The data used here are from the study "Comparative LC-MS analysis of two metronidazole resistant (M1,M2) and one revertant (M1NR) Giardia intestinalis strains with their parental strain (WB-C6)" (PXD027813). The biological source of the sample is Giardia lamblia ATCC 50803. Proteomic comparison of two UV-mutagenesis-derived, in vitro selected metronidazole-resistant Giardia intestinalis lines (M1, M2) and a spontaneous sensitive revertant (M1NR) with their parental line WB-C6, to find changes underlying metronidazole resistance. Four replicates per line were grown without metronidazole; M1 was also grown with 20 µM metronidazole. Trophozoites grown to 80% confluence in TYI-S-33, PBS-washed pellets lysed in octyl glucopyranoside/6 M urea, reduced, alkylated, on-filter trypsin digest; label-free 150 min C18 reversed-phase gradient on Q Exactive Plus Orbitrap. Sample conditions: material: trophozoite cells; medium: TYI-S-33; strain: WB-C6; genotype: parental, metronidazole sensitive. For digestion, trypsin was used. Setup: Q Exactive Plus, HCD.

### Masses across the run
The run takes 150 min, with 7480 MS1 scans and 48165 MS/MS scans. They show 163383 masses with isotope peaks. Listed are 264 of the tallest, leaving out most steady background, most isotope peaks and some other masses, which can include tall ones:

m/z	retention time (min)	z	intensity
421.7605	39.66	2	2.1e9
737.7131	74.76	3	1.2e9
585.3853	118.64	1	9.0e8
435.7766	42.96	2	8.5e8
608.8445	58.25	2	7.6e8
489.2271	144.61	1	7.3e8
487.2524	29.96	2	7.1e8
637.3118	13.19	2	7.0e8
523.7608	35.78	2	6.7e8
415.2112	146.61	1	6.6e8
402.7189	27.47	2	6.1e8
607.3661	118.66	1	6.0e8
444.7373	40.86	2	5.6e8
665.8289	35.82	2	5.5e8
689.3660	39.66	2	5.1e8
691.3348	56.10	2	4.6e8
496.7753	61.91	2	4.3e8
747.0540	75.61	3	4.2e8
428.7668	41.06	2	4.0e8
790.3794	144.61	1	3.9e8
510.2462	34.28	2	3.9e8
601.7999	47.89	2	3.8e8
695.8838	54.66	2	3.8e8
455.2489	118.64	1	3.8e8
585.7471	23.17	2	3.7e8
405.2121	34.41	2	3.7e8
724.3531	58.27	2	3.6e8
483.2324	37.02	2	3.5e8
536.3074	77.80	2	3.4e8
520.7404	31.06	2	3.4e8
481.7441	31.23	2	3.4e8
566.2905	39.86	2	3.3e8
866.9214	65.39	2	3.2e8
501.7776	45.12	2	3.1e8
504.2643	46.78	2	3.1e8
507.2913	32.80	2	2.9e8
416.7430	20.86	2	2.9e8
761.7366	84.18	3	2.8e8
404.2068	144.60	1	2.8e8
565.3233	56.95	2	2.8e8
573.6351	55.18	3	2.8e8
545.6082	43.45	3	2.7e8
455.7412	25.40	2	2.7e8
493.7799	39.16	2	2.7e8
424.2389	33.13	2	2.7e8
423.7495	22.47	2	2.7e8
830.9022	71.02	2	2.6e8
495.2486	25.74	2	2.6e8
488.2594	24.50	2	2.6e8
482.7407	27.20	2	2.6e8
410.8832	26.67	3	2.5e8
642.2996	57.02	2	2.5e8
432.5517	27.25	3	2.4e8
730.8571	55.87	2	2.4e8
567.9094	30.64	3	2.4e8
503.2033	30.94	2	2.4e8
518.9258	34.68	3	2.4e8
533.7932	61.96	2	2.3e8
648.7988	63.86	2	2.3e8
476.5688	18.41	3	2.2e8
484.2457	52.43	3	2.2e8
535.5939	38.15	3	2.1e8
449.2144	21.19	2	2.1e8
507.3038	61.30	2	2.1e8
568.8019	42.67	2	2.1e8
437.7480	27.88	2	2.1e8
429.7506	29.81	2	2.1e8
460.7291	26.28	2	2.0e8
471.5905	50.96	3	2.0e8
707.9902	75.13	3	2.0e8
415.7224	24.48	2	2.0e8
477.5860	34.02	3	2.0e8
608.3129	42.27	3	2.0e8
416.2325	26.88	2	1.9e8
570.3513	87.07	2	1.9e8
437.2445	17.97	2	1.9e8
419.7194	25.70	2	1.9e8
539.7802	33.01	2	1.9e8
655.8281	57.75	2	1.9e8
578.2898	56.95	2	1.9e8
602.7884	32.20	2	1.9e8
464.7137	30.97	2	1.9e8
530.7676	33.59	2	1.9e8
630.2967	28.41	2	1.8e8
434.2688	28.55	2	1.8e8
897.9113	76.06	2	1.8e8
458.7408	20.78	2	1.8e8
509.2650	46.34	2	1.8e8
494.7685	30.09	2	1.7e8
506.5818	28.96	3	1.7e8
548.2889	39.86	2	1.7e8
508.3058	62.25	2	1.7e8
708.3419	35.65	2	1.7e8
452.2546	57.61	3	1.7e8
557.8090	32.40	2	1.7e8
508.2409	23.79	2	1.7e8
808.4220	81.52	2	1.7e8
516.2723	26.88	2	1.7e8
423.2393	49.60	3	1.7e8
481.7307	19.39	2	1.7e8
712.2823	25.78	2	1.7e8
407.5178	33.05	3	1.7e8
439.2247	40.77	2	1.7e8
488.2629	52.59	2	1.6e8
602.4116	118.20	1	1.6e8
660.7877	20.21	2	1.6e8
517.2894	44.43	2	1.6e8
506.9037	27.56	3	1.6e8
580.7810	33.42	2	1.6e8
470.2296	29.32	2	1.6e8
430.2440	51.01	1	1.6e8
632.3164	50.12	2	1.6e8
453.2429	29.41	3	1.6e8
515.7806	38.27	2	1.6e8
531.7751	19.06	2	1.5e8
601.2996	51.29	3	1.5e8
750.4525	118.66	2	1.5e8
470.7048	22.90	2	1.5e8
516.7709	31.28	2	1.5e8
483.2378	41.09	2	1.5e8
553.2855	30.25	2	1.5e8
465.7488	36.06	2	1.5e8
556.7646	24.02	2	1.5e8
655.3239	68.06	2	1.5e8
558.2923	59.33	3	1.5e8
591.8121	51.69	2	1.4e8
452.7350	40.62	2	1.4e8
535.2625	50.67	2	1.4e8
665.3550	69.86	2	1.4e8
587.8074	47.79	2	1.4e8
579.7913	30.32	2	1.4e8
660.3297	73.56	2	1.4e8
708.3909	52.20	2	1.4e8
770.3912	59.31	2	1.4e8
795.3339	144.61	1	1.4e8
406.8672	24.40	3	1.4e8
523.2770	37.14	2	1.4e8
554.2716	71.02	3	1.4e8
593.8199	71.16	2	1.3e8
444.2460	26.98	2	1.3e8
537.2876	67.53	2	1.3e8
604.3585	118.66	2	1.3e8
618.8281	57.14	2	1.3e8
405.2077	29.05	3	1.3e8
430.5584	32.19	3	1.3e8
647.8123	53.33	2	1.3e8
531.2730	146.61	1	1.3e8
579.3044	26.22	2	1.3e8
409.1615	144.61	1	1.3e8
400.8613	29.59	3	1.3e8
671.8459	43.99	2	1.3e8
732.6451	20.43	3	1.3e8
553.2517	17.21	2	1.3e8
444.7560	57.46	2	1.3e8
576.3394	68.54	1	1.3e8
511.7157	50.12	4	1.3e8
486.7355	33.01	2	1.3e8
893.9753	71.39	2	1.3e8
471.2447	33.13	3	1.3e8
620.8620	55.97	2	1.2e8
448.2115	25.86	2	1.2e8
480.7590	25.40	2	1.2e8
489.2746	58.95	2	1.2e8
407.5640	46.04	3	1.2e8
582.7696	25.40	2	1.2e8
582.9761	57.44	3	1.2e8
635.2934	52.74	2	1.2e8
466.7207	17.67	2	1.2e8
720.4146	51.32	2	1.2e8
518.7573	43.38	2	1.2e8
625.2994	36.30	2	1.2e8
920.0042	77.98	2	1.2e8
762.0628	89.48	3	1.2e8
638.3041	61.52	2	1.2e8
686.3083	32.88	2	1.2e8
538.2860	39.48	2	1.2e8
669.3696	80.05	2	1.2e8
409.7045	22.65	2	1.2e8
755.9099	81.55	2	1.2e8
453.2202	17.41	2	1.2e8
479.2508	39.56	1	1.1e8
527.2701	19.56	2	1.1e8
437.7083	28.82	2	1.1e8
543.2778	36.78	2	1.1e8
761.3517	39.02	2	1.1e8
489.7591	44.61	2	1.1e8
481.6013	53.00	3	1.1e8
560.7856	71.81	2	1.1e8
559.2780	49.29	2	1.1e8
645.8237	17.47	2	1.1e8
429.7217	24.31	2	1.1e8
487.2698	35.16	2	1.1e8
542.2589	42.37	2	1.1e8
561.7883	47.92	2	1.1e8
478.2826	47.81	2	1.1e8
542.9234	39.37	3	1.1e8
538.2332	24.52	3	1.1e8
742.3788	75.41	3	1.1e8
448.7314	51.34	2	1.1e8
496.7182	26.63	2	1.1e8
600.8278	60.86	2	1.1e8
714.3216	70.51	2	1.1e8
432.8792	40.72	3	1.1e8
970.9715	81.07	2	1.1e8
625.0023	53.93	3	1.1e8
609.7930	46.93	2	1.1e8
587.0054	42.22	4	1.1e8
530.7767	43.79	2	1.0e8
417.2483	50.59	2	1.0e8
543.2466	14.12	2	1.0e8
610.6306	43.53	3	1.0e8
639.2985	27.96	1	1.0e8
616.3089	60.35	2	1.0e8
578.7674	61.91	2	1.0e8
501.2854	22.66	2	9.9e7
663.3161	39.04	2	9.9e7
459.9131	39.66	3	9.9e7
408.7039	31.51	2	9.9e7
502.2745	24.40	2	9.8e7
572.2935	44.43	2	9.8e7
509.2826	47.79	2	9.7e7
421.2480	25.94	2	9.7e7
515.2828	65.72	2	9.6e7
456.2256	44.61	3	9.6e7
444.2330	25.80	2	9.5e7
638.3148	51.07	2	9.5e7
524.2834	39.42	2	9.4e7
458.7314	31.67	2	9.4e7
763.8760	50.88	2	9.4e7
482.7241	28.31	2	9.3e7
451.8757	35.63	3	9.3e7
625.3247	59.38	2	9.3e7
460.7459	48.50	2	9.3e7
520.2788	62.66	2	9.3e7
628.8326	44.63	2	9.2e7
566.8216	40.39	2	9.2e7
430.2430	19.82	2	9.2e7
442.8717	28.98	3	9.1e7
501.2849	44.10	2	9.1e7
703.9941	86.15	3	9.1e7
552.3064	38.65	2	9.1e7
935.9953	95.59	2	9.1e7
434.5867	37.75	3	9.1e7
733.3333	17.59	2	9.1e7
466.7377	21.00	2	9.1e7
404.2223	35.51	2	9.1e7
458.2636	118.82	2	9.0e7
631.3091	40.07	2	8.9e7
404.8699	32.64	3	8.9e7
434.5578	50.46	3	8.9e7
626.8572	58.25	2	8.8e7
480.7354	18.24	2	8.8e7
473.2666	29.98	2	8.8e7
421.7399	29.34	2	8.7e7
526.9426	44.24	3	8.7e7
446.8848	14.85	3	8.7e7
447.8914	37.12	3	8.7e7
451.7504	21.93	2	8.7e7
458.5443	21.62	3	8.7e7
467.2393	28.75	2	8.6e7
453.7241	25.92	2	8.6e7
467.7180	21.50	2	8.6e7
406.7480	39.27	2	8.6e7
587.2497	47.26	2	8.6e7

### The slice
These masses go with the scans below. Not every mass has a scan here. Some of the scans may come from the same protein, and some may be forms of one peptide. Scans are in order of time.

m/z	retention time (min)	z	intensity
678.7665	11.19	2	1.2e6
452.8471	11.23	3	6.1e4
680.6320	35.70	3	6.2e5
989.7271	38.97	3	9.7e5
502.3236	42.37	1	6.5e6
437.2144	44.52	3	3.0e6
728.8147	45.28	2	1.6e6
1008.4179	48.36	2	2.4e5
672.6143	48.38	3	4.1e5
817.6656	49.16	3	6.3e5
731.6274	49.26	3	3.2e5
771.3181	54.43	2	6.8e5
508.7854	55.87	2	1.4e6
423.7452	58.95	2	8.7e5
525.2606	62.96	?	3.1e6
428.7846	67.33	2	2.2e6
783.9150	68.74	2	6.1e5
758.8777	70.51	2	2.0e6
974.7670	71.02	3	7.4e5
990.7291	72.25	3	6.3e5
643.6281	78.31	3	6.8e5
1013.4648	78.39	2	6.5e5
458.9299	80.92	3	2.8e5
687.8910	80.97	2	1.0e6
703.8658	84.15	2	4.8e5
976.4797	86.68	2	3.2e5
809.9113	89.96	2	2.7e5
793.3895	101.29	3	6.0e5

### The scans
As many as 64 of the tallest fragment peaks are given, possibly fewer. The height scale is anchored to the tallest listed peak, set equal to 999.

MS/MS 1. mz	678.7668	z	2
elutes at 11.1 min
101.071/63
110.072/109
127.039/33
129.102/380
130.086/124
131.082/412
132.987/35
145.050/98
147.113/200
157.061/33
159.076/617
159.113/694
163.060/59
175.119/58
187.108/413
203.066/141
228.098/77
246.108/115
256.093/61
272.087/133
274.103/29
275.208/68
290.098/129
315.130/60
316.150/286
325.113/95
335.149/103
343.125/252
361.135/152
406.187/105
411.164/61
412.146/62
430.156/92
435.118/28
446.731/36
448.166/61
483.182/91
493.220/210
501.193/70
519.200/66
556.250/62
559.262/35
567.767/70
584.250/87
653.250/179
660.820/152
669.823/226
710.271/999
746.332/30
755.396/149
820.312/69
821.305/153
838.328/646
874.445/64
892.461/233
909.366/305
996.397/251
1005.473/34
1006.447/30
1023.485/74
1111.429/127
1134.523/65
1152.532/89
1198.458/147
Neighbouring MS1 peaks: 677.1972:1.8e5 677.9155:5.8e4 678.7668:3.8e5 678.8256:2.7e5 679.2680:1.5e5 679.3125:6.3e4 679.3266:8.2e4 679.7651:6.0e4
Assigned peaks:
m/z 175.119: y1
m/z 335.149: y2
m/z 406.187: y3
m/z 493.220: y4
m/z 653.250: y5
m/z 710.271: y6
m/z 838.328: y7
m/z 909.366: y8
m/z 996.397: y9
m/z 1111.429: y10
m/z 1198.458: y11
m/z 159.076: b2
m/z 246.108: b3
m/z 361.135: b4
m/z 448.166: b5
m/z 519.200: b6
m/z 820.312: y7-H2O
m/z 821.305: y7-NH3
m/z 228.098: b3-H2O
m/z 343.125: b4-H2O
m/z 430.156: b5-H2O
m/z 501.193: b6-H2O
m/z 131.082: a2
m/z 203.066: int. SD
m/z 256.093: int. ASD-H2O
m/z 272.087: int. SDS-H2O
m/z 274.103: int. ASD
m/z 290.098: int. SDS
m/z 101.071: Q immonium
Peptide matches:
- SASDSAQGC[Carbamidomethyl]SAC[Carbamidomethyl]R, 99%

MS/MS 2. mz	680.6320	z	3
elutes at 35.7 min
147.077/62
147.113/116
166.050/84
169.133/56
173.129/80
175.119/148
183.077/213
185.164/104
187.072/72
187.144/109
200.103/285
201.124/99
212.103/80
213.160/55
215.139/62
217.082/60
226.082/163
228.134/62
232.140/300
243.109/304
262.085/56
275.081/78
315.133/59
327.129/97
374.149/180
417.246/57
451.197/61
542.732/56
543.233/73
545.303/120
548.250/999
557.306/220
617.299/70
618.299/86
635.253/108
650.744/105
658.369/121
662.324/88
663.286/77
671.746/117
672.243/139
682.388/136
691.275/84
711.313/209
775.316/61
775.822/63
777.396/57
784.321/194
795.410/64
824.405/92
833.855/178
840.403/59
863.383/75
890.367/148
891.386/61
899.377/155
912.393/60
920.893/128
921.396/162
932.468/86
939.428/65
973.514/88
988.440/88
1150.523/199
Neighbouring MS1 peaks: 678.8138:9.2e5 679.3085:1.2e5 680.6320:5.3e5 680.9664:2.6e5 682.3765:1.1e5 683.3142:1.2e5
Assigned peaks:
m/z 147.113: y1
m/z 451.197: y4
m/z 548.250: y5
m/z 711.313: y6
m/z 824.405: y7
m/z 939.428: y8
m/z 1150.523: y10
m/z 863.383: y15 2+
m/z 920.893: y16 2+
m/z 200.103: b2
m/z 315.133: b3
m/z 890.367: b8
m/z 183.077: b2-NH3
m/z 327.129: int. PND
m/z 921.396: y16 2+ M+1
Peptide matches:
- AQDGTC[Carbamidomethyl]KEPNDLYPGC[Carbamidomethyl]SK, 99%

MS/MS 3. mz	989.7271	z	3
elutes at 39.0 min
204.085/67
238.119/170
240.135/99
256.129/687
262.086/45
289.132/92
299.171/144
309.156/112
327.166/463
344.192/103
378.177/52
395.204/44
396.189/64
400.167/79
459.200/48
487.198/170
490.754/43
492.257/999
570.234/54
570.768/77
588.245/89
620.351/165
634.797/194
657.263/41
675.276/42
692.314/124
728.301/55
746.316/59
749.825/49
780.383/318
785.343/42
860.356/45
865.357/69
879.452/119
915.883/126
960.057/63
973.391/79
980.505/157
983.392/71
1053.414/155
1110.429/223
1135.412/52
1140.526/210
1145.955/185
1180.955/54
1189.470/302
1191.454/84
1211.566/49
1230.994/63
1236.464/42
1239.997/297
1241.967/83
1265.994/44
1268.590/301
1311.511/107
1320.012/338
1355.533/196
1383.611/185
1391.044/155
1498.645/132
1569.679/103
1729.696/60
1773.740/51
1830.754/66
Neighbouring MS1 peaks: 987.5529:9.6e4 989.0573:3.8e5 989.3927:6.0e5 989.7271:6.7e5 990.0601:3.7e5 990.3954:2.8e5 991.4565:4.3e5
Assigned peaks:
m/z 395.204: y3
m/z 492.257: y4
m/z 620.351: y5
m/z 780.383: y6
m/z 879.452: y7
m/z 980.505: y8
m/z 490.754: y8 2+
m/z 1140.526: y9
m/z 570.768: y9 2+
m/z 1211.566: y10
m/z 1268.590: y11
m/z 634.797: y11 2+
m/z 378.177: y3-NH3
m/z 238.119: y4-NH3 2+
Peptide matches:
- SPTAC[Carbamidomethyl]TSANC[Carbamidomethyl]DTC[Carbamidomethyl]ADSGAC[Carbamidomethyl]TVC[Carbamidomethyl]KPGYR, 85%

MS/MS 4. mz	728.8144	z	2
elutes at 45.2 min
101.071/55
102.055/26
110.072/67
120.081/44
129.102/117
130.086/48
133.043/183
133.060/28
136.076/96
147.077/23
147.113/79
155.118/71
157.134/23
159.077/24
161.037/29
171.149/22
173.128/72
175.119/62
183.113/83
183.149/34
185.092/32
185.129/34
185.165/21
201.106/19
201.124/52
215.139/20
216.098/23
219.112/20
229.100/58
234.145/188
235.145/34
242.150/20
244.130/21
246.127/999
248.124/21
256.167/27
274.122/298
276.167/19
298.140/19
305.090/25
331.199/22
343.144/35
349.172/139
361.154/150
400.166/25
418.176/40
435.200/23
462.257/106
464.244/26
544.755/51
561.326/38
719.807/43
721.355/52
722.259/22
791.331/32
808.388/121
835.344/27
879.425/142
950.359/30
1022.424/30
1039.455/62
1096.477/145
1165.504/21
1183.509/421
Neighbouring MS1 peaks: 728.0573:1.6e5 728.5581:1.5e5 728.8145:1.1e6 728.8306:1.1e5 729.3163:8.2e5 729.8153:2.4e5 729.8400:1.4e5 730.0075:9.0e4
Assigned peaks:
m/z 147.113: y1
m/z 234.145: y2
m/z 349.172: y3
m/z 462.257: y4
m/z 561.326: y5
m/z 721.355: y6
m/z 808.388: y7
m/z 879.425: y8
m/z 1039.455: y9
m/z 1096.477: y10
m/z 1183.509: y11
m/z 274.122: b2
m/z 361.154: b3
m/z 418.176: b4
m/z 129.102: y1-H2O
m/z 130.086: y1-NH3
m/z 1022.424: y9-NH3
m/z 1165.504: y11-H2O
m/z 343.144: b3-H2O
m/z 400.166: b4-H2O
m/z 133.043: a1
m/z 246.127: a2
m/z 719.807: p-H2O 2+
m/z 159.077: int. AS
m/z 173.128: int. LS-CO
m/z 183.113: int. LS-H2O
m/z 201.124: int. LS
m/z 305.090: int. SGC[Carbamidomethyl]
Peptide matches:
- C[Carbamidomethyl]LSGC[Carbamidomethyl]ASC[Carbamidomethyl]VIDSK, 99%

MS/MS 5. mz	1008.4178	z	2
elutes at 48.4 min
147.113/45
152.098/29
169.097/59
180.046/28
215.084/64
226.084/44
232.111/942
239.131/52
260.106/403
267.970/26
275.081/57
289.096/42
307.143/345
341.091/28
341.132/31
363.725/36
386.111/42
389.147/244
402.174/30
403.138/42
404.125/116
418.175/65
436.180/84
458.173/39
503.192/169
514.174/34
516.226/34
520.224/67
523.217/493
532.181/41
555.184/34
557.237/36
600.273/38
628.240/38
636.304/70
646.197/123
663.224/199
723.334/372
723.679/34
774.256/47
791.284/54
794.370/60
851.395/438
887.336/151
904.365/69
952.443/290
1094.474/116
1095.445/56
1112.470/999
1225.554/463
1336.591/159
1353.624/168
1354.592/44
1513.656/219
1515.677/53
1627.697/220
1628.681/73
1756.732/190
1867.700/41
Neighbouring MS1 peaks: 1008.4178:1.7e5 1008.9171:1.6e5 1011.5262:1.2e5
Assigned peaks:
m/z 147.113: y1
m/z 307.143: y2
m/z 436.180: y3
m/z 523.217: y4
m/z 636.304: y5
m/z 723.334: y6
m/z 794.370: y7
m/z 851.395: y8
m/z 952.443: y9
m/z 1112.470: y10
m/z 1225.554: y11
m/z 1353.624: y12
m/z 1513.656: y13
m/z 1627.697: y14
m/z 1756.732: y15
m/z 260.106: b2
m/z 389.147: b3
m/z 503.192: b4
m/z 663.224: b5
m/z 791.284: b6
m/z 904.365: b7
m/z 418.175: y3-H2O
m/z 1094.474: y10-H2O
m/z 1095.445: y10-NH3
m/z 1336.591: y12-NH3
m/z 646.197: b5-NH3
m/z 774.256: b6-NH3
m/z 887.336: b7-NH3
m/z 232.111: a2
m/z 275.081: int. NC[Carbamidomethyl]
m/z 289.096: int. C[Carbamidomethyl]Q
m/z 386.111: int. ENC[Carbamidomethyl]-H2O
m/z 403.138: int. NC[Carbamidomethyl]Q
m/z 404.125: int. ENC[Carbamidomethyl]
m/z 516.226: int. NC[Carbamidomethyl]QI
m/z 532.181: int. ENC[Carbamidomethyl]Q
Peptide matches:
- C[Carbamidomethyl]VENC[Carbamidomethyl]QIC[Carbamidomethyl]TGASLSEC[Carbamidomethyl]K, 99%

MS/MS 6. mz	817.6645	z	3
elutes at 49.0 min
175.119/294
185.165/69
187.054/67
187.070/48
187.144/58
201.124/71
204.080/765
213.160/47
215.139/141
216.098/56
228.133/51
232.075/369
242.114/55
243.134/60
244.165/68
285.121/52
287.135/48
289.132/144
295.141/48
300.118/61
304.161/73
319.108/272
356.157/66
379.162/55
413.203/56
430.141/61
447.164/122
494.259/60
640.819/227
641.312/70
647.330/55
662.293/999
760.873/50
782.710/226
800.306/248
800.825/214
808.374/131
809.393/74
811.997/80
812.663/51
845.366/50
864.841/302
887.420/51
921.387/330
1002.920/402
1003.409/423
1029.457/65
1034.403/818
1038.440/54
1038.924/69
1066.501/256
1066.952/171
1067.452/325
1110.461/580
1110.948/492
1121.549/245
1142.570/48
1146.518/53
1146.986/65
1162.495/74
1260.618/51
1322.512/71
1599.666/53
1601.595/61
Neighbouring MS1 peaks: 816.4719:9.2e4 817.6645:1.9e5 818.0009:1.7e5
Assigned peaks:
m/z 175.119: y1
m/z 304.161: y2
m/z 662.293: y5
m/z 1034.403: y8
m/z 1162.495: y9
m/z 1322.512: y10
m/z 864.841: y14 2+
m/z 921.387: y15 2+
m/z 1002.920: y16 2+
m/z 1038.440: y17 2+
m/z 1066.952: y18 2+
m/z 1110.461: y19 2+
m/z 232.075: b2
m/z 319.108: b3
m/z 447.164: b5
m/z 287.135: y2-NH3
m/z 204.080: a2
m/z 811.997: p-NH3 3+
m/z 187.070: int. EG
m/z 215.139: int. LE-CO
m/z 216.098: int. ASG
m/z 243.134: int. LE
m/z 289.132: int. C[Carbamidomethyl]K
m/z 379.162: int. SGAY
m/z 1067.452: y18 2+ M+1
Peptide matches:
- C[Carbamidomethyl]ASGAYLEGGYC[Carbamidomethyl]KPC[Carbamidomethyl]DPTC[Carbamidomethyl]ER, 99%

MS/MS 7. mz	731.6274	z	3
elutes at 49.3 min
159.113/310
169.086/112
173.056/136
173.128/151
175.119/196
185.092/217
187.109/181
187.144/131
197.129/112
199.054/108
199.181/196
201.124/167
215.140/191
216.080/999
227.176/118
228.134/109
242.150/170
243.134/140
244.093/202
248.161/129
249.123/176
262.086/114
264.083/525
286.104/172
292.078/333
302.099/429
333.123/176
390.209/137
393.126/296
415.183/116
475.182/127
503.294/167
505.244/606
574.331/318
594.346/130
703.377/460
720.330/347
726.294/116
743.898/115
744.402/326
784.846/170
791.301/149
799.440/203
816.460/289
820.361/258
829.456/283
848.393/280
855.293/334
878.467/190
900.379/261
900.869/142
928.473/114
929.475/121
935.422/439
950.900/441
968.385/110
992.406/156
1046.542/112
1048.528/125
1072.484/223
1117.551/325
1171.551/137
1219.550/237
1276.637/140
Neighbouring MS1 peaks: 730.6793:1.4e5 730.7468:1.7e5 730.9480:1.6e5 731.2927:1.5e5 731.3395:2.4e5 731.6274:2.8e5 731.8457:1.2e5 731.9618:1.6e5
Assigned peaks:
m/z 248.161: y2
m/z 505.244: y4
m/z 720.330: y7
m/z 848.393: y9
m/z 935.422: y10
m/z 1072.484: y11
m/z 1219.550: y12
m/z 784.846: y15 2+
m/z 820.361: y16 2+
m/z 900.379: y17 2+
m/z 950.900: y18 2+
m/z 292.078: b2
m/z 393.126: b3
m/z 264.083: a2
m/z 333.123: int. TC[Carbamidomethyl]A
Peptide matches:
- C[Carbamidomethyl]MTC[Carbamidomethyl]AEGYFHSGAGSAPC[Carbamidomethyl]TK as its M+1 isotope, 99%

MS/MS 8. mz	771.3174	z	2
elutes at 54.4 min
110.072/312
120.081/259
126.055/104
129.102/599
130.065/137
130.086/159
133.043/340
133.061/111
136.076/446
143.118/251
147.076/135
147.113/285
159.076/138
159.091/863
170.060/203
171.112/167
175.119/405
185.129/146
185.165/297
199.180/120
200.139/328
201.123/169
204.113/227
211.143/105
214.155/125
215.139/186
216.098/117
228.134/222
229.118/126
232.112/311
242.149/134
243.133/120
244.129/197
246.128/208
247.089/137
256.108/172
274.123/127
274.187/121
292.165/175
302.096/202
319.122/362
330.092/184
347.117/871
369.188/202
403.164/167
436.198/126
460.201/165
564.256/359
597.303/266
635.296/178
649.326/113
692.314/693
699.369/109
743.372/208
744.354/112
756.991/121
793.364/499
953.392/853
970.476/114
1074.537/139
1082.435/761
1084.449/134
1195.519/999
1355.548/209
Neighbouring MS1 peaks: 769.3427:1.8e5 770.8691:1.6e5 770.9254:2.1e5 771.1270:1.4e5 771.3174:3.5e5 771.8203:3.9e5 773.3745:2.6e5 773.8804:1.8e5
Assigned peaks:
m/z 175.119: y1
m/z 436.198: y3
m/z 564.256: y5
m/z 635.296: y6
m/z 692.314: y7
m/z 793.364: y8
m/z 953.392: y9
m/z 1082.435: y10
m/z 1195.519: y11
m/z 1355.548: y12
m/z 347.117: b2
m/z 460.201: b3
m/z 319.122: a2
m/z 159.076: int. TG
m/z 215.139: int. LE-CO
m/z 243.133: int. LE
m/z 246.128: int. C[Carbamidomethyl]L-CO
m/z 274.123: int. C[Carbamidomethyl]L
m/z 403.164: int. C[Carbamidomethyl]LE
m/z 133.043: C(cam) immonium
m/z 159.091: W immonium
Peptide matches:
- WC[Carbamidomethyl]LEC[Carbamidomethyl]TGAGAC[Carbamidomethyl]TR, 99%

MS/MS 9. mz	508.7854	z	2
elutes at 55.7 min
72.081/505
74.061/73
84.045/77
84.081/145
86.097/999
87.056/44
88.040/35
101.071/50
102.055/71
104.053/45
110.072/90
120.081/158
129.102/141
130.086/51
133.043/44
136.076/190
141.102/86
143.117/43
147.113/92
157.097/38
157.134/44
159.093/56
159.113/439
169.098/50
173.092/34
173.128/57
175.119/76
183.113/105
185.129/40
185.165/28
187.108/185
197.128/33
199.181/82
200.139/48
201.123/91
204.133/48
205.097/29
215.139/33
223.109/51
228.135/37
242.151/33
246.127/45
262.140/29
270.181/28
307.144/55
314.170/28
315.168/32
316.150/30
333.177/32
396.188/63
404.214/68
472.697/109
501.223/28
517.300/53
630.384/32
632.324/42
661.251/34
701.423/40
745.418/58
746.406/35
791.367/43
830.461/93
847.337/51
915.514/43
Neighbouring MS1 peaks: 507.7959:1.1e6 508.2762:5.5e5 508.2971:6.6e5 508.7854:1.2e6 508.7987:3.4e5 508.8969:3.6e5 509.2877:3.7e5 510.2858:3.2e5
Assigned peaks:
m/z 147.113: y1
m/z 204.133: y2
m/z 333.177: y3
m/z 404.214: y4
m/z 517.300: y5
m/z 630.384: y6
m/z 701.423: y7
m/z 830.461: y8
m/z 187.108: b2
m/z 316.150: b3
m/z 129.102: y1-H2O
m/z 130.086: y1-NH3
m/z 315.168: y3-H2O
m/z 169.098: b2-H2O
m/z 159.113: a2
m/z 157.134: int. AL-CO
m/z 185.129: int. AL
m/z 314.170: int. EAL
m/z 72.081: V immonium
m/z 84.045: E-H2O immonium
m/z 84.081: K-NH3 immonium
m/z 86.097: L/I immonium
m/z 102.055: E immonium
Peptide matches:
- SVEALLAEGK, 99%

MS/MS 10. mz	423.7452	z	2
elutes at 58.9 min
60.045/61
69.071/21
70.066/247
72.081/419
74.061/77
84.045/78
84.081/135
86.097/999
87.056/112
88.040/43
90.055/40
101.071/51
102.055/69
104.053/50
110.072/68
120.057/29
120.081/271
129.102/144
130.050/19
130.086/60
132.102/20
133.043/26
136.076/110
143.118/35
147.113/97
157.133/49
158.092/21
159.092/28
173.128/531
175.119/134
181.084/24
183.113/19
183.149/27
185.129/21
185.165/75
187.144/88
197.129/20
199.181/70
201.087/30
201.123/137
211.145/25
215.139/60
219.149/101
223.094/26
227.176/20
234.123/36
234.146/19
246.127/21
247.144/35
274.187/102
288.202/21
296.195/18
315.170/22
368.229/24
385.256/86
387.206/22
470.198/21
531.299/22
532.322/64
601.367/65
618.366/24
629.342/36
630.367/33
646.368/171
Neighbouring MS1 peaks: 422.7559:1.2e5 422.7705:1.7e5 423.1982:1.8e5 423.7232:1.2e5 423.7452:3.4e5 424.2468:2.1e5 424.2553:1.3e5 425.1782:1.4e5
Assigned peaks:
m/z 175.119: y1
m/z 288.202: y2
m/z 385.256: y3
m/z 532.322: y4
m/z 646.368: y5
m/z 201.123: b2
m/z 315.170: b3
m/z 158.092: y1-NH3
m/z 368.229: y3-NH3
m/z 629.342: y5-NH3
m/z 183.113: b2-H2O
m/z 60.045: a1
m/z 173.128: a2
m/z 183.149: int. PL-CO
m/z 211.145: int. PL
m/z 70.066: P immonium
m/z 86.097: L/I immonium
m/z 87.056: N immonium
m/z 120.081: F immonium
Peptide matches:
- SLNFPLR, 99%

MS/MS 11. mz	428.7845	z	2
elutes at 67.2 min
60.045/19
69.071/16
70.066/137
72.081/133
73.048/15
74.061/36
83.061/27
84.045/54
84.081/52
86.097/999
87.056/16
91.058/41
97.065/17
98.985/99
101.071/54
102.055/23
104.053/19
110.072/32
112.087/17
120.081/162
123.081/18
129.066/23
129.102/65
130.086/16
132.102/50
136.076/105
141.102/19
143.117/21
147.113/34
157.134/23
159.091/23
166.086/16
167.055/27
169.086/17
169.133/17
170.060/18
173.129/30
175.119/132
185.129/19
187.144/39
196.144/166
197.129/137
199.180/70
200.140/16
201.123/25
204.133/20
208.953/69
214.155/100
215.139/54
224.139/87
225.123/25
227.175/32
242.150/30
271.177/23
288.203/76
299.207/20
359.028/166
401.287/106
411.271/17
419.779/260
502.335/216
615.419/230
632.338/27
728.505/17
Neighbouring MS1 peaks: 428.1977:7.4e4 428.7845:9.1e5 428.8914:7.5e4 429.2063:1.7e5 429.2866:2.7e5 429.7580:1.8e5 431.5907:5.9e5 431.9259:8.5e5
Assigned peaks:
m/z 175.119: y1
m/z 288.203: y2
m/z 401.287: y3
m/z 502.335: y4
m/z 615.419: y5
m/z 728.505: y6
m/z 242.150: b2
m/z 271.177: y2-NH3
m/z 299.207: y5-H2O 2+
m/z 224.139: b2-H2O
m/z 225.123: b2-NH3
m/z 101.071: a1
m/z 214.155: a2
m/z 419.779: p-H2O 2+
m/z 187.144: int. LT-CO
m/z 197.129: int. LT-H2O
m/z 199.180: int. LL-CO
m/z 215.139: int. LT
m/z 227.175: int. LL
m/z 74.061: T immonium
m/z 84.045: Q-NH3 immonium
m/z 86.097: L/I immonium
m/z 112.087: R-NH3 immonium
Peptide matches:
- QLLTLLR, 99%

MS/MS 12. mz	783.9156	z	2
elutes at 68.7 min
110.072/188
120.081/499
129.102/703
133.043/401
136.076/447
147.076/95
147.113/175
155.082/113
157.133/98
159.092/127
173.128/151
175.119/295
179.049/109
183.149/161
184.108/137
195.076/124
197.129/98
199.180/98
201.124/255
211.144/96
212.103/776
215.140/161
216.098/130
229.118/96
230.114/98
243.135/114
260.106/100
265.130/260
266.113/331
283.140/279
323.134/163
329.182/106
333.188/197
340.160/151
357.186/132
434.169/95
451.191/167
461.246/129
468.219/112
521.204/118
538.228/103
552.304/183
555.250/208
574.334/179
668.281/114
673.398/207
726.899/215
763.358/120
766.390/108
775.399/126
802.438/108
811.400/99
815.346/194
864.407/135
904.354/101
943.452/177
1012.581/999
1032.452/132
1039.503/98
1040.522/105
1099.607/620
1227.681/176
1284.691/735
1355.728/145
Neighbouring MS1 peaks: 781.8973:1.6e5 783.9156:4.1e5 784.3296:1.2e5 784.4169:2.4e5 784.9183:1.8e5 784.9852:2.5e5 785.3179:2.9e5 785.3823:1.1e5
Assigned peaks:
m/z 175.119: y1
m/z 333.188: y3
m/z 461.246: y4
m/z 574.334: y5
m/z 673.398: y6
m/z 802.438: y7
m/z 1012.581: y9
m/z 1099.607: y10
m/z 1227.681: y11
m/z 1284.691: y12
m/z 1355.728: y13
m/z 726.899: y14 2+
m/z 212.103: b2
m/z 283.140: b3
m/z 340.160: b4
m/z 468.219: b5
m/z 555.250: b6
m/z 195.076: b2-NH3
m/z 265.130: b3-H2O
m/z 266.113: b3-NH3
m/z 323.134: b4-NH3
m/z 451.191: b5-NH3
m/z 538.228: b6-NH3
m/z 184.108: a2
m/z 775.399: p-NH3 2+
m/z 183.149: int. PL-CO
m/z 201.124: int. EV-CO
m/z 211.144: int. PL
m/z 215.140: int. LE-CO
m/z 216.098: int. QS
m/z 229.118: int. EV
m/z 243.135: int. LE
Peptide matches:
- NPAGQSPLEVLQASR, 99%

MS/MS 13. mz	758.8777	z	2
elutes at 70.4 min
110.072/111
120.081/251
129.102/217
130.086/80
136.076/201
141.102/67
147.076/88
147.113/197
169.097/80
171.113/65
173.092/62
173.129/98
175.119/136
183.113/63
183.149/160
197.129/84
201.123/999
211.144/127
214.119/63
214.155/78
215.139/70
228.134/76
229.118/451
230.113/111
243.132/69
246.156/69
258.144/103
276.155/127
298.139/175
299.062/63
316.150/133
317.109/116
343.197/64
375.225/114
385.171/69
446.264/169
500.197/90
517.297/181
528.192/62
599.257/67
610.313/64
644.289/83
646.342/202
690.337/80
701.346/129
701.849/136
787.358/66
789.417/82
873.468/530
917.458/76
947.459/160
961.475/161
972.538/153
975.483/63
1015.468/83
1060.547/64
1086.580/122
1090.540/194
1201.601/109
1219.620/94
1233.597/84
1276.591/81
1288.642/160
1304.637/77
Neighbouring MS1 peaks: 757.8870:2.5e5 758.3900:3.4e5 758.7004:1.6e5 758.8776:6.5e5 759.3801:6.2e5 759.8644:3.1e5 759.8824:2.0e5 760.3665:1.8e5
Assigned peaks:
m/z 147.113: y1
m/z 276.155: y2
m/z 375.225: y3
m/z 446.264: y4
m/z 517.297: y5
m/z 646.342: y6
m/z 873.468: y8
m/z 972.538: y9
m/z 1086.580: y10
m/z 1201.601: y11
m/z 1288.642: y12
m/z 229.118: b2
m/z 316.150: b3
m/z 644.289: b6
m/z 129.102: y1-H2O
m/z 130.086: y1-NH3
m/z 258.144: y2-H2O
m/z 298.139: b3-H2O
m/z 528.192: b5-NH3
m/z 201.123: a2
m/z 171.113: int. AV
m/z 214.119: int. NV
m/z 215.139: int. LE-CO
m/z 228.134: int. NL
m/z 243.132: int. LE
m/z 317.109: int. SDN
Peptide matches:
- DLSDNVNLEAAVEK, 99%

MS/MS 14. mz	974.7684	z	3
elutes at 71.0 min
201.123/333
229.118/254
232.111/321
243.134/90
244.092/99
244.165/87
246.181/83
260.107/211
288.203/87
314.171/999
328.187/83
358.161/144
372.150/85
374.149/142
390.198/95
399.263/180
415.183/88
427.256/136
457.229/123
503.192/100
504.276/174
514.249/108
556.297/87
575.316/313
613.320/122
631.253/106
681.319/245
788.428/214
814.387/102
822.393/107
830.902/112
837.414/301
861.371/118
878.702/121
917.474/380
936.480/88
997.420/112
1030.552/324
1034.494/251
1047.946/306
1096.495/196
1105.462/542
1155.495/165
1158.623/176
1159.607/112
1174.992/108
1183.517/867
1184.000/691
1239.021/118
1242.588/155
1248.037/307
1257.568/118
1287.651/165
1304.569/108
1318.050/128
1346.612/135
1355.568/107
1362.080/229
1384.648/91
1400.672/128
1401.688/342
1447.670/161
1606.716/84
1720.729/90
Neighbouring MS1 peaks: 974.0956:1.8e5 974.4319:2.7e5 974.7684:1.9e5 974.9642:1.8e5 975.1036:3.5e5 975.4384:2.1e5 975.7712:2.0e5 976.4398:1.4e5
Assigned peaks:
m/z 246.181: y2
m/z 1034.494: y10
m/z 1242.588: y12
m/z 1400.672: y14
m/z 1720.729: y16
m/z 997.420: y18 2+
m/z 1047.946: y19 2+
m/z 1105.462: y20 2+
m/z 1183.517: y22 2+
m/z 1248.037: y23 2+
m/z 1304.569: y24 2+
m/z 1362.080: y25 2+
m/z 314.171: b3
m/z 427.256: b4
m/z 556.297: b5
m/z 613.320: b6
m/z 399.263: y4-NH3
m/z 1174.992: y22-NH3 2+
m/z 1239.021: y23-H2O 2+
m/z 328.187: int. VDI
m/z 358.161: int. DIE
m/z 415.183: int. DIEG
m/z 457.229: int. VDIE
Peptide matches:
- VVDIEGVDTC[Carbamidomethyl]LC[Carbamidomethyl]C[Carbamidomethyl]GTHAGNTGEC[Carbamidomethyl]GLVK as its M+1 isotope, 99%

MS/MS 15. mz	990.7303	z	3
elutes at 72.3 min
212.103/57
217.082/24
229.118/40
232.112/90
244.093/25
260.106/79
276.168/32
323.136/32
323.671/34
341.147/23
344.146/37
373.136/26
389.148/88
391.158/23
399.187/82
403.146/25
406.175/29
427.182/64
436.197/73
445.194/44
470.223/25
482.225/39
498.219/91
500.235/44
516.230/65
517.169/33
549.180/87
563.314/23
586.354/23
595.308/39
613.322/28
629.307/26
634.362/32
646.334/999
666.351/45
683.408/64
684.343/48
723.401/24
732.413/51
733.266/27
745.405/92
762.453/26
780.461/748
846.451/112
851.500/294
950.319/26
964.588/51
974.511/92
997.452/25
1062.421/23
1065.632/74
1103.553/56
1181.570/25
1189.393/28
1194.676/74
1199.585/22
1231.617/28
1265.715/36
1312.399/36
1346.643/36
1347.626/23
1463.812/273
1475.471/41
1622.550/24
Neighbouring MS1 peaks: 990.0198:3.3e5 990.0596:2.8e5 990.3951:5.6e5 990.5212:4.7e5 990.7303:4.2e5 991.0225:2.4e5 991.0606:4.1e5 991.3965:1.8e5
Assigned peaks:
m/z 276.168: y2
m/z 436.197: y3
m/z 646.334: y5
m/z 323.671: y5 2+
m/z 745.405: y6
m/z 846.451: y7
m/z 974.511: y8
m/z 1103.553: y9
m/z 1231.617: y10
m/z 1346.643: y11
m/z 260.106: b2
m/z 389.148: b3
m/z 549.180: b4
m/z 733.266: b6
m/z 950.319: b8
m/z 1312.399: b11
m/z 1475.471: b12
m/z 1622.550: b13
m/z 629.307: y5-NH3
m/z 232.112: a2
m/z 229.118: int. VE
m/z 244.093: int. DQ
m/z 373.136: int. DQE
m/z 517.169: int. PSGC[Carbamidomethyl]D
Peptide matches:
- C[Carbamidomethyl]VEC[Carbamidomethyl]PSGC[Carbamidomethyl]DSC[Carbamidomethyl]YFDQEQTVPIC[Carbamidomethyl]TR as its M+2 isotope, 99%

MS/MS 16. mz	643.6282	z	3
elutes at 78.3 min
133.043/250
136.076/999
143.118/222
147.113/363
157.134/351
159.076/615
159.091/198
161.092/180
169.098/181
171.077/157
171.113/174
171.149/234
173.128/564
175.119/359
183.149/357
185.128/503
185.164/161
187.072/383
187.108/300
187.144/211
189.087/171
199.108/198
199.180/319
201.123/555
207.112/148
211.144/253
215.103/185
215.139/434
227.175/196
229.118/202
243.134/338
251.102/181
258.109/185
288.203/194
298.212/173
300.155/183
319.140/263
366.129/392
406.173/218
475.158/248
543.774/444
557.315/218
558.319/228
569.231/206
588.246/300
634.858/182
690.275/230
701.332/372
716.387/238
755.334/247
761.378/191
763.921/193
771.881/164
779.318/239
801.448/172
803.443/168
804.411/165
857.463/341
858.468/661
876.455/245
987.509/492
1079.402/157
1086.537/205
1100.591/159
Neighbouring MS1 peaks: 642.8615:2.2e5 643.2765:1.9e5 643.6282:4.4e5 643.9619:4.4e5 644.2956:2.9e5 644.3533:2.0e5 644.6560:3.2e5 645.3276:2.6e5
Assigned peaks: none
Peptide matches: no reliable match

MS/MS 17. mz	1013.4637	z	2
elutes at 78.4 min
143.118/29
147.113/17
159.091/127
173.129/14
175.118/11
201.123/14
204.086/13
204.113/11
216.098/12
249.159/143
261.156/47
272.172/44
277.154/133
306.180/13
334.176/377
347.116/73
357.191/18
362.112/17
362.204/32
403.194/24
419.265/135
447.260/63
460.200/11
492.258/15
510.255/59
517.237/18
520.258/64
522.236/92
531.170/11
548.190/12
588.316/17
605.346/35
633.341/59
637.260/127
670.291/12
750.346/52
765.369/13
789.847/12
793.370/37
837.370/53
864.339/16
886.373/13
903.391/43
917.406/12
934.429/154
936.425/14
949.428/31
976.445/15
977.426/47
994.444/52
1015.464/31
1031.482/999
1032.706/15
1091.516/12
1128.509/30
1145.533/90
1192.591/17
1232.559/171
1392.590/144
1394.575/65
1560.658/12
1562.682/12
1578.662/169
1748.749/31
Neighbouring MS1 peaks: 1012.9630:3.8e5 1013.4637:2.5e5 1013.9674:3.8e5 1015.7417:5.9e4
Assigned peaks:
m/z 147.113: y1
m/z 261.156: y2
m/z 362.204: y3
m/z 522.236: y4
m/z 637.260: y5
m/z 750.346: y6
m/z 837.370: y7
m/z 934.429: y8
m/z 1031.482: y9
m/z 1145.533: y10
m/z 1232.559: y11
m/z 1392.590: y12
m/z 1578.662: y13
m/z 277.154: b2
m/z 334.176: b3
m/z 447.260: b4
m/z 633.341: b5
m/z 793.370: b6
m/z 994.444: b8
m/z 917.406: y8-NH3
m/z 1128.509: y10-NH3
m/z 1560.658: y13-H2O
m/z 976.445: b8-H2O
m/z 977.426: b8-NH3
m/z 249.159: a2
m/z 306.180: a3
m/z 419.265: a4
m/z 605.346: a5
m/z 173.129: int. SI-CO
m/z 201.123: int. SI
m/z 216.098: int. TN
m/z 347.116: int. WC[Carbamidomethyl]
m/z 357.191: int. GIW
m/z 362.112: int. C[Carbamidomethyl]SN
m/z 460.200: int. IWC[Carbamidomethyl]
m/z 510.255: int. PPSID
m/z 520.258: int. YGIW
m/z 548.190: int. WC[Carbamidomethyl]SN
m/z 670.291: int. PPSIDC[Carbamidomethyl]
m/z 159.091: W immonium
Peptide matches:
- IYGIWC[Carbamidomethyl]SNPPSIDC[Carbamidomethyl]TNK as its M+1 isotope, 99%

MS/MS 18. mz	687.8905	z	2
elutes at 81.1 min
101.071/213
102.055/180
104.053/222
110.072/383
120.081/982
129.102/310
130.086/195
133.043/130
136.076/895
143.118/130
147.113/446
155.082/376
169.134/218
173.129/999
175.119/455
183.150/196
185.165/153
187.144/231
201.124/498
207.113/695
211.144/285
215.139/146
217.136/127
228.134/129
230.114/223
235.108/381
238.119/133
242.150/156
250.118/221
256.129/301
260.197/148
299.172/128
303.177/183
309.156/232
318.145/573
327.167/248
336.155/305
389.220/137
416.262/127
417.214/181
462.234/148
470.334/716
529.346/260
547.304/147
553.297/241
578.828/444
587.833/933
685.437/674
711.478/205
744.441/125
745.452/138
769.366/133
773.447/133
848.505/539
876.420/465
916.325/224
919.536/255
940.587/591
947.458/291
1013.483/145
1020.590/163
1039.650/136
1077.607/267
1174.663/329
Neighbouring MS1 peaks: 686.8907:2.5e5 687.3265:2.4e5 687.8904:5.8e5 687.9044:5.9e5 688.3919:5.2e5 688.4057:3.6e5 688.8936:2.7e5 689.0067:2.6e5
Assigned peaks:
m/z 175.119: y1
m/z 303.177: y3
m/z 416.262: y4
m/z 529.346: y5
m/z 685.437: y7
m/z 848.505: y8
m/z 919.536: y9
m/z 1020.590: y10
m/z 1077.607: y11
m/z 1174.663: y12
m/z 587.833: y12 2+
m/z 201.124: b2
m/z 578.828: y12-H2O 2+
m/z 173.129: a2
m/z 230.114: int. GTA
m/z 238.119: int. PGT-H2O
m/z 242.150: int. LGA
m/z 256.129: int. PGT
m/z 318.145: int. TAY-H2O
m/z 327.167: int. PGTA
m/z 336.155: int. TAY
m/z 136.076: Y immonium
Peptide matches:
- SIPGTAYGVLLGAR, 99%

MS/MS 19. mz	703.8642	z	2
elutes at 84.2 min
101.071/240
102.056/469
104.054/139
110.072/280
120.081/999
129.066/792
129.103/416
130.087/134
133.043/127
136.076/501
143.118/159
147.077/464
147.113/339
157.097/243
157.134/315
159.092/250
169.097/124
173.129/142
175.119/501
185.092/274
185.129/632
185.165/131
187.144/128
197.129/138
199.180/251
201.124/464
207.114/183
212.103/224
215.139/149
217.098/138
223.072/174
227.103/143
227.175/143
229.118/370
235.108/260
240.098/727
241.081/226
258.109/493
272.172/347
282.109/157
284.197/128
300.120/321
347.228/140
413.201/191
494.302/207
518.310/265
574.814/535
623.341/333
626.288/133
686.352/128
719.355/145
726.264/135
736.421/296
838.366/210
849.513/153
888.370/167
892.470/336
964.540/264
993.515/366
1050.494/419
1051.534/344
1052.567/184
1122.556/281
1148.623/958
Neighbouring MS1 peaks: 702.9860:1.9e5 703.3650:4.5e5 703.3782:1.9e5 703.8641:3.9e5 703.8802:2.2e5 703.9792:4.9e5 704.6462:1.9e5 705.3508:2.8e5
Assigned peaks:
m/z 147.113: y1
m/z 347.228: y3
m/z 494.302: y4
m/z 623.341: y5
m/z 736.421: y6
m/z 849.513: y7
m/z 964.540: y8
m/z 1148.623: y10
m/z 574.814: y10 2+
m/z 258.109: b2
m/z 129.103: y1-H2O
m/z 130.087: y1-NH3
m/z 240.098: b2-H2O
m/z 241.081: b2-NH3
m/z 102.056: a1
m/z 282.109: int. PSD-H2O
m/z 300.120: int. PSD
m/z 413.201: int. PSDL
m/z 101.071: Q immonium
m/z 120.081: F immonium
Peptide matches:
- EQPSDLIEFSIK as its M+1 isotope, 99%

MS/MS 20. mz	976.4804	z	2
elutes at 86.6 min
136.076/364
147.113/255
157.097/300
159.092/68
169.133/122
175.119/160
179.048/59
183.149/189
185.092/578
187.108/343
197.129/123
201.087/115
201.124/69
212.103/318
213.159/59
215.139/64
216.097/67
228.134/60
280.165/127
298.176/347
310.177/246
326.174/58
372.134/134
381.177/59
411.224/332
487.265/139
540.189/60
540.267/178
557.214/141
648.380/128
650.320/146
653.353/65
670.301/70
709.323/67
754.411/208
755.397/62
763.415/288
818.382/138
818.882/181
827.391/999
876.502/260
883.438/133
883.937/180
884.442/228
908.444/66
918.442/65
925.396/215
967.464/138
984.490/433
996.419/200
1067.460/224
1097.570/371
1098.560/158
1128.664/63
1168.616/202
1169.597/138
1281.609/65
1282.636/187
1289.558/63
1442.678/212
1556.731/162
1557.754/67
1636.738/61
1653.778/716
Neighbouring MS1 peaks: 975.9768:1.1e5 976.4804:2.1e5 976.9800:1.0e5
Assigned peaks:
m/z 147.113: y1
m/z 310.177: y2
m/z 411.224: y3
m/z 540.267: y4
m/z 653.353: y5
m/z 883.438: y7
m/z 984.490: y8
m/z 1097.570: y9
m/z 1168.616: y10
m/z 1282.636: y11
m/z 1442.678: y12
m/z 1556.731: y13
m/z 1653.778: y14
m/z 827.391: y14 2+
m/z 883.937: y15 2+
m/z 185.092: b2
m/z 298.176: b3
m/z 967.464: b9
m/z 1636.738: y14-NH3
m/z 818.382: y14-H2O 2+
m/z 818.882: y14-NH3 2+
m/z 280.165: b3-H2O
m/z 157.097: a2
m/z 197.129: int. LT-H2O
m/z 212.103: int. PN
m/z 215.139: int. LT
m/z 372.134: int. PNC[Carbamidomethyl]
m/z 557.214: int. PNC[Carbamidomethyl]NA
m/z 670.301: int. PNC[Carbamidomethyl]NAL
m/z 136.076: Y immonium
m/z 884.442: y15 2+ M+1
Peptide matches:
- SPLPNC[Carbamidomethyl]NALTETLETYK as its M+1 isotope, 99%

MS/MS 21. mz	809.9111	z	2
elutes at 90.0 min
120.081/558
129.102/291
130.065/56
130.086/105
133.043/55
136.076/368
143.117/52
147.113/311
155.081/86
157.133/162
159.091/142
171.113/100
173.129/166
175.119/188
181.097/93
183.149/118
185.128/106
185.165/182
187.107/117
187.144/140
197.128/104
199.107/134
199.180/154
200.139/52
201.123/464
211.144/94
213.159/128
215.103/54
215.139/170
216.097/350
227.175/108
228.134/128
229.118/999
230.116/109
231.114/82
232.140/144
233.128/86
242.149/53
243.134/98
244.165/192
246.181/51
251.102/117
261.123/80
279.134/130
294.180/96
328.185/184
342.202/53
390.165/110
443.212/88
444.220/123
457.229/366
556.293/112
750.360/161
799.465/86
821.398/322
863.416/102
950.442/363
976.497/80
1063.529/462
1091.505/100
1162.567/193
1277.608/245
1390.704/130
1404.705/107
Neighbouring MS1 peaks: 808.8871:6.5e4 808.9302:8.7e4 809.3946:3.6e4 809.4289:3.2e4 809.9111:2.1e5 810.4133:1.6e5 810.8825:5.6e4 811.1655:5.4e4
Assigned peaks:
m/z 147.113: y1
m/z 246.181: y2
m/z 750.360: y6
m/z 821.398: y7
m/z 950.442: y8
m/z 1063.529: y9
m/z 1277.608: y11
m/z 1390.704: y12
m/z 229.118: b2
m/z 342.202: b3
m/z 457.229: b4
m/z 556.293: b5
m/z 129.102: y1-H2O
m/z 130.086: y1-NH3
m/z 201.123: a2
m/z 328.185: int. IDV
m/z 444.220: int. TGWV
m/z 133.043: C(cam) immonium
m/z 159.091: W immonium
Peptide matches:
- VEIDVLEAC[Carbamidomethyl]TGWVK, 99%

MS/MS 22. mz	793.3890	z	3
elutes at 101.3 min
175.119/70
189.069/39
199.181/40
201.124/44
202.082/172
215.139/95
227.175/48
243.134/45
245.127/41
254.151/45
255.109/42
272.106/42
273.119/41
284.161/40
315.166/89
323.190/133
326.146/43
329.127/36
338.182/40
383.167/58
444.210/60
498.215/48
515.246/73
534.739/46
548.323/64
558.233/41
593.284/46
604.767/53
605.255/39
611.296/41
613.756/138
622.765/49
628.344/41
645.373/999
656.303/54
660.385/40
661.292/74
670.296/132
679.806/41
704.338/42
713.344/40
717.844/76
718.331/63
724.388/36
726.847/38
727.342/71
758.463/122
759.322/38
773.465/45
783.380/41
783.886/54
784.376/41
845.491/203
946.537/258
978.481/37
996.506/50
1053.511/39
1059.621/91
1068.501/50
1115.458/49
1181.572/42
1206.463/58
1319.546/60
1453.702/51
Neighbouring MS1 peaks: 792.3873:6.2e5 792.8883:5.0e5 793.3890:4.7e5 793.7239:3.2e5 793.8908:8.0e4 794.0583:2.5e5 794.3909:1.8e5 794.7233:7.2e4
Assigned peaks:
m/z 175.119: y1
m/z 338.182: y2
m/z 548.323: y4
m/z 645.373: y5
m/z 323.190: y5 2+
m/z 758.463: y6
m/z 845.491: y7
m/z 946.537: y8
m/z 1059.621: y9
m/z 202.082: b2
m/z 315.166: b3
m/z 444.210: b4
m/z 515.246: b5
m/z 759.322: b7
m/z 1206.463: b11
m/z 1319.546: b12
m/z 628.344: y5-NH3
m/z 498.215: b5-NH3
m/z 199.181: int. LL-CO
m/z 201.124: int. SL
m/z 215.139: int. LT
m/z 227.175: int. LL
m/z 243.134: int. LE
Peptide matches:
- SNLEADETGEC[Carbamidomethyl]LLTSLPPLYR, 99%

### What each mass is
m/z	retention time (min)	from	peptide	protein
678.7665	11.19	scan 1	SASDSAQGC[Carbamidomethyl]SAC[Carbamidomethyl]R	High cysteine membrane protein Group 5 (A0A644EY15)
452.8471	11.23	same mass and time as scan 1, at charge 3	SASDSAQGC[Carbamidomethyl]SAC[Carbamidomethyl]R	High cysteine membrane protein Group 5 (A0A644EY15)
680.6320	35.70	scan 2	AQDGTC[Carbamidomethyl]KEPNDLYPGC[Carbamidomethyl]SK	High cysteine membrane protein Group 5 (A0A644EY15)
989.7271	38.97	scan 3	SPTAC[Carbamidomethyl]TSANC[Carbamidomethyl]DTC[Carbamidomethyl]ADSGAC[Carbamidomethyl]TVC[Carbamidomethyl]KPGYR	a variant or close relative of High cysteine membrane protein Group 5 (A0A644EY15)
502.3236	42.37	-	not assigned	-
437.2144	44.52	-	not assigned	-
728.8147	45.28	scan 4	C[Carbamidomethyl]LSGC[Carbamidomethyl]ASC[Carbamidomethyl]VIDSK	High cysteine membrane protein Group 5 (A0A644EY15)
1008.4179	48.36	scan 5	C[Carbamidomethyl]VENC[Carbamidomethyl]QIC[Carbamidomethyl]TGASLSEC[Carbamidomethyl]K	High cysteine membrane protein Group 5 (A0A644EY15)
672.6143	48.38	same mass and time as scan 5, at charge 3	C[Carbamidomethyl]VENC[Carbamidomethyl]QIC[Carbamidomethyl]TGASLSEC[Carbamidomethyl]K	High cysteine membrane protein Group 5 (A0A644EY15)
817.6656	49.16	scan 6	C[Carbamidomethyl]ASGAYLEGGYC[Carbamidomethyl]KPC[Carbamidomethyl]DPTC[Carbamidomethyl]ER	High cysteine membrane protein Group 5 (A0A644EY15)
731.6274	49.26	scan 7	C[Carbamidomethyl]MTC[Carbamidomethyl]AEGYFHSGAGSAPC[Carbamidomethyl]TK as its M+1 isotope	High cysteine membrane protein Group 5 (A0A644EY15)
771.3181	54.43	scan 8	WC[Carbamidomethyl]LEC[Carbamidomethyl]TGAGAC[Carbamidomethyl]TR	High cysteine membrane protein Group 5 (A0A644EY15)
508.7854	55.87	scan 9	SVEALLAEGK	Misacylated tRNA(Ala) deacylase (A8BQ23)
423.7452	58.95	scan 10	SLNFPLR	Misacylated tRNA(Ala) deacylase (A8BQ23)
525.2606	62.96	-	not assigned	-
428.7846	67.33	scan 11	QLLTLLR	Uncharacterized protein (A8B2V7)
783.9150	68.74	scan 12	NPAGQSPLEVLQASR	Ankyrin repeat protein 1 (A8BS64)
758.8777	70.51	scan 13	DLSDNVNLEAAVEK	Regulatory subunit of cAMP-dependent protein kinase (A8BKM1)
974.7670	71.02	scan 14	VVDIEGVDTC[Carbamidomethyl]LC[Carbamidomethyl]C[Carbamidomethyl]GTHAGNTGEC[Carbamidomethyl]GLVK as its M+1 isotope	Misacylated tRNA(Ala) deacylase (A8BQ23)
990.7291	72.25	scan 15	C[Carbamidomethyl]VEC[Carbamidomethyl]PSGC[Carbamidomethyl]DSC[Carbamidomethyl]YFDQEQTVPIC[Carbamidomethyl]TR as its M+2 isotope	High cysteine membrane protein Group 5 (A0A644EY15)
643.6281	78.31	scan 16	not assigned	-
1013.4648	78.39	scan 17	IYGIWC[Carbamidomethyl]SNPPSIDC[Carbamidomethyl]TNK as its M+1 isotope	High cysteine membrane protein Group 5 (A0A644EY15)
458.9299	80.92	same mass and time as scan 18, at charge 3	SIPGTAYGVLLGAR	Uncharacterized protein (A8B2V7)
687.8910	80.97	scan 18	SIPGTAYGVLLGAR	Uncharacterized protein (A8B2V7)
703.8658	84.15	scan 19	EQPSDLIEFSIK as its M+1 isotope	Regulatory subunit of cAMP-dependent protein kinase (A8BKM1)
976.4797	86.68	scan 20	SPLPNC[Carbamidomethyl]NALTETLETYK as its M+1 isotope	Uncharacterized protein (A8B2V7)
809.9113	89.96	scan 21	VEIDVLEAC[Carbamidomethyl]TGWVK	Regulatory subunit of cAMP-dependent protein kinase (A8BKM1)
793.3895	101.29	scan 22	SNLEADETGEC[Carbamidomethyl]LLTSLPPLYR	Ankyrin repeat protein 1 (A8BS64)

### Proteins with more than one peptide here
- Scans 1, 2, 3, 4, 5, 6, 7, 8, 15 and 17: 10 peptides of High cysteine membrane protein Group 5 (GL50803_0050380, A0A644EY15) or of its close relatives.
- Scans 9, 10 and 14: 3 peptides of Misacylated tRNA(Ala) deacylase (GL50803_0015078, A8BQ23). These scans cover residues 176-209 and 258-267 of its 401 residues.
- Scans 11, 18 and 20: 3 peptides of Uncharacterized protein (GL50803_0011034, A8B2V7). These scans cover residues 21-34, 155-161 and 172-188 of its 223 residues.
- Scans 12 and 22: 2 peptides of Ankyrin repeat protein 1 (GL50803_0088735, A8BS64). These scans cover residues 75-95 and 616-630 of its 654 residues.
- Scans 13, 19 and 21: 3 peptides of Regulatory subunit of cAMP-dependent protein kinase (GL50803_0017347, A8BKM1). These scans cover residues 31-42, 73-86 and 163-176 of its 206 residues.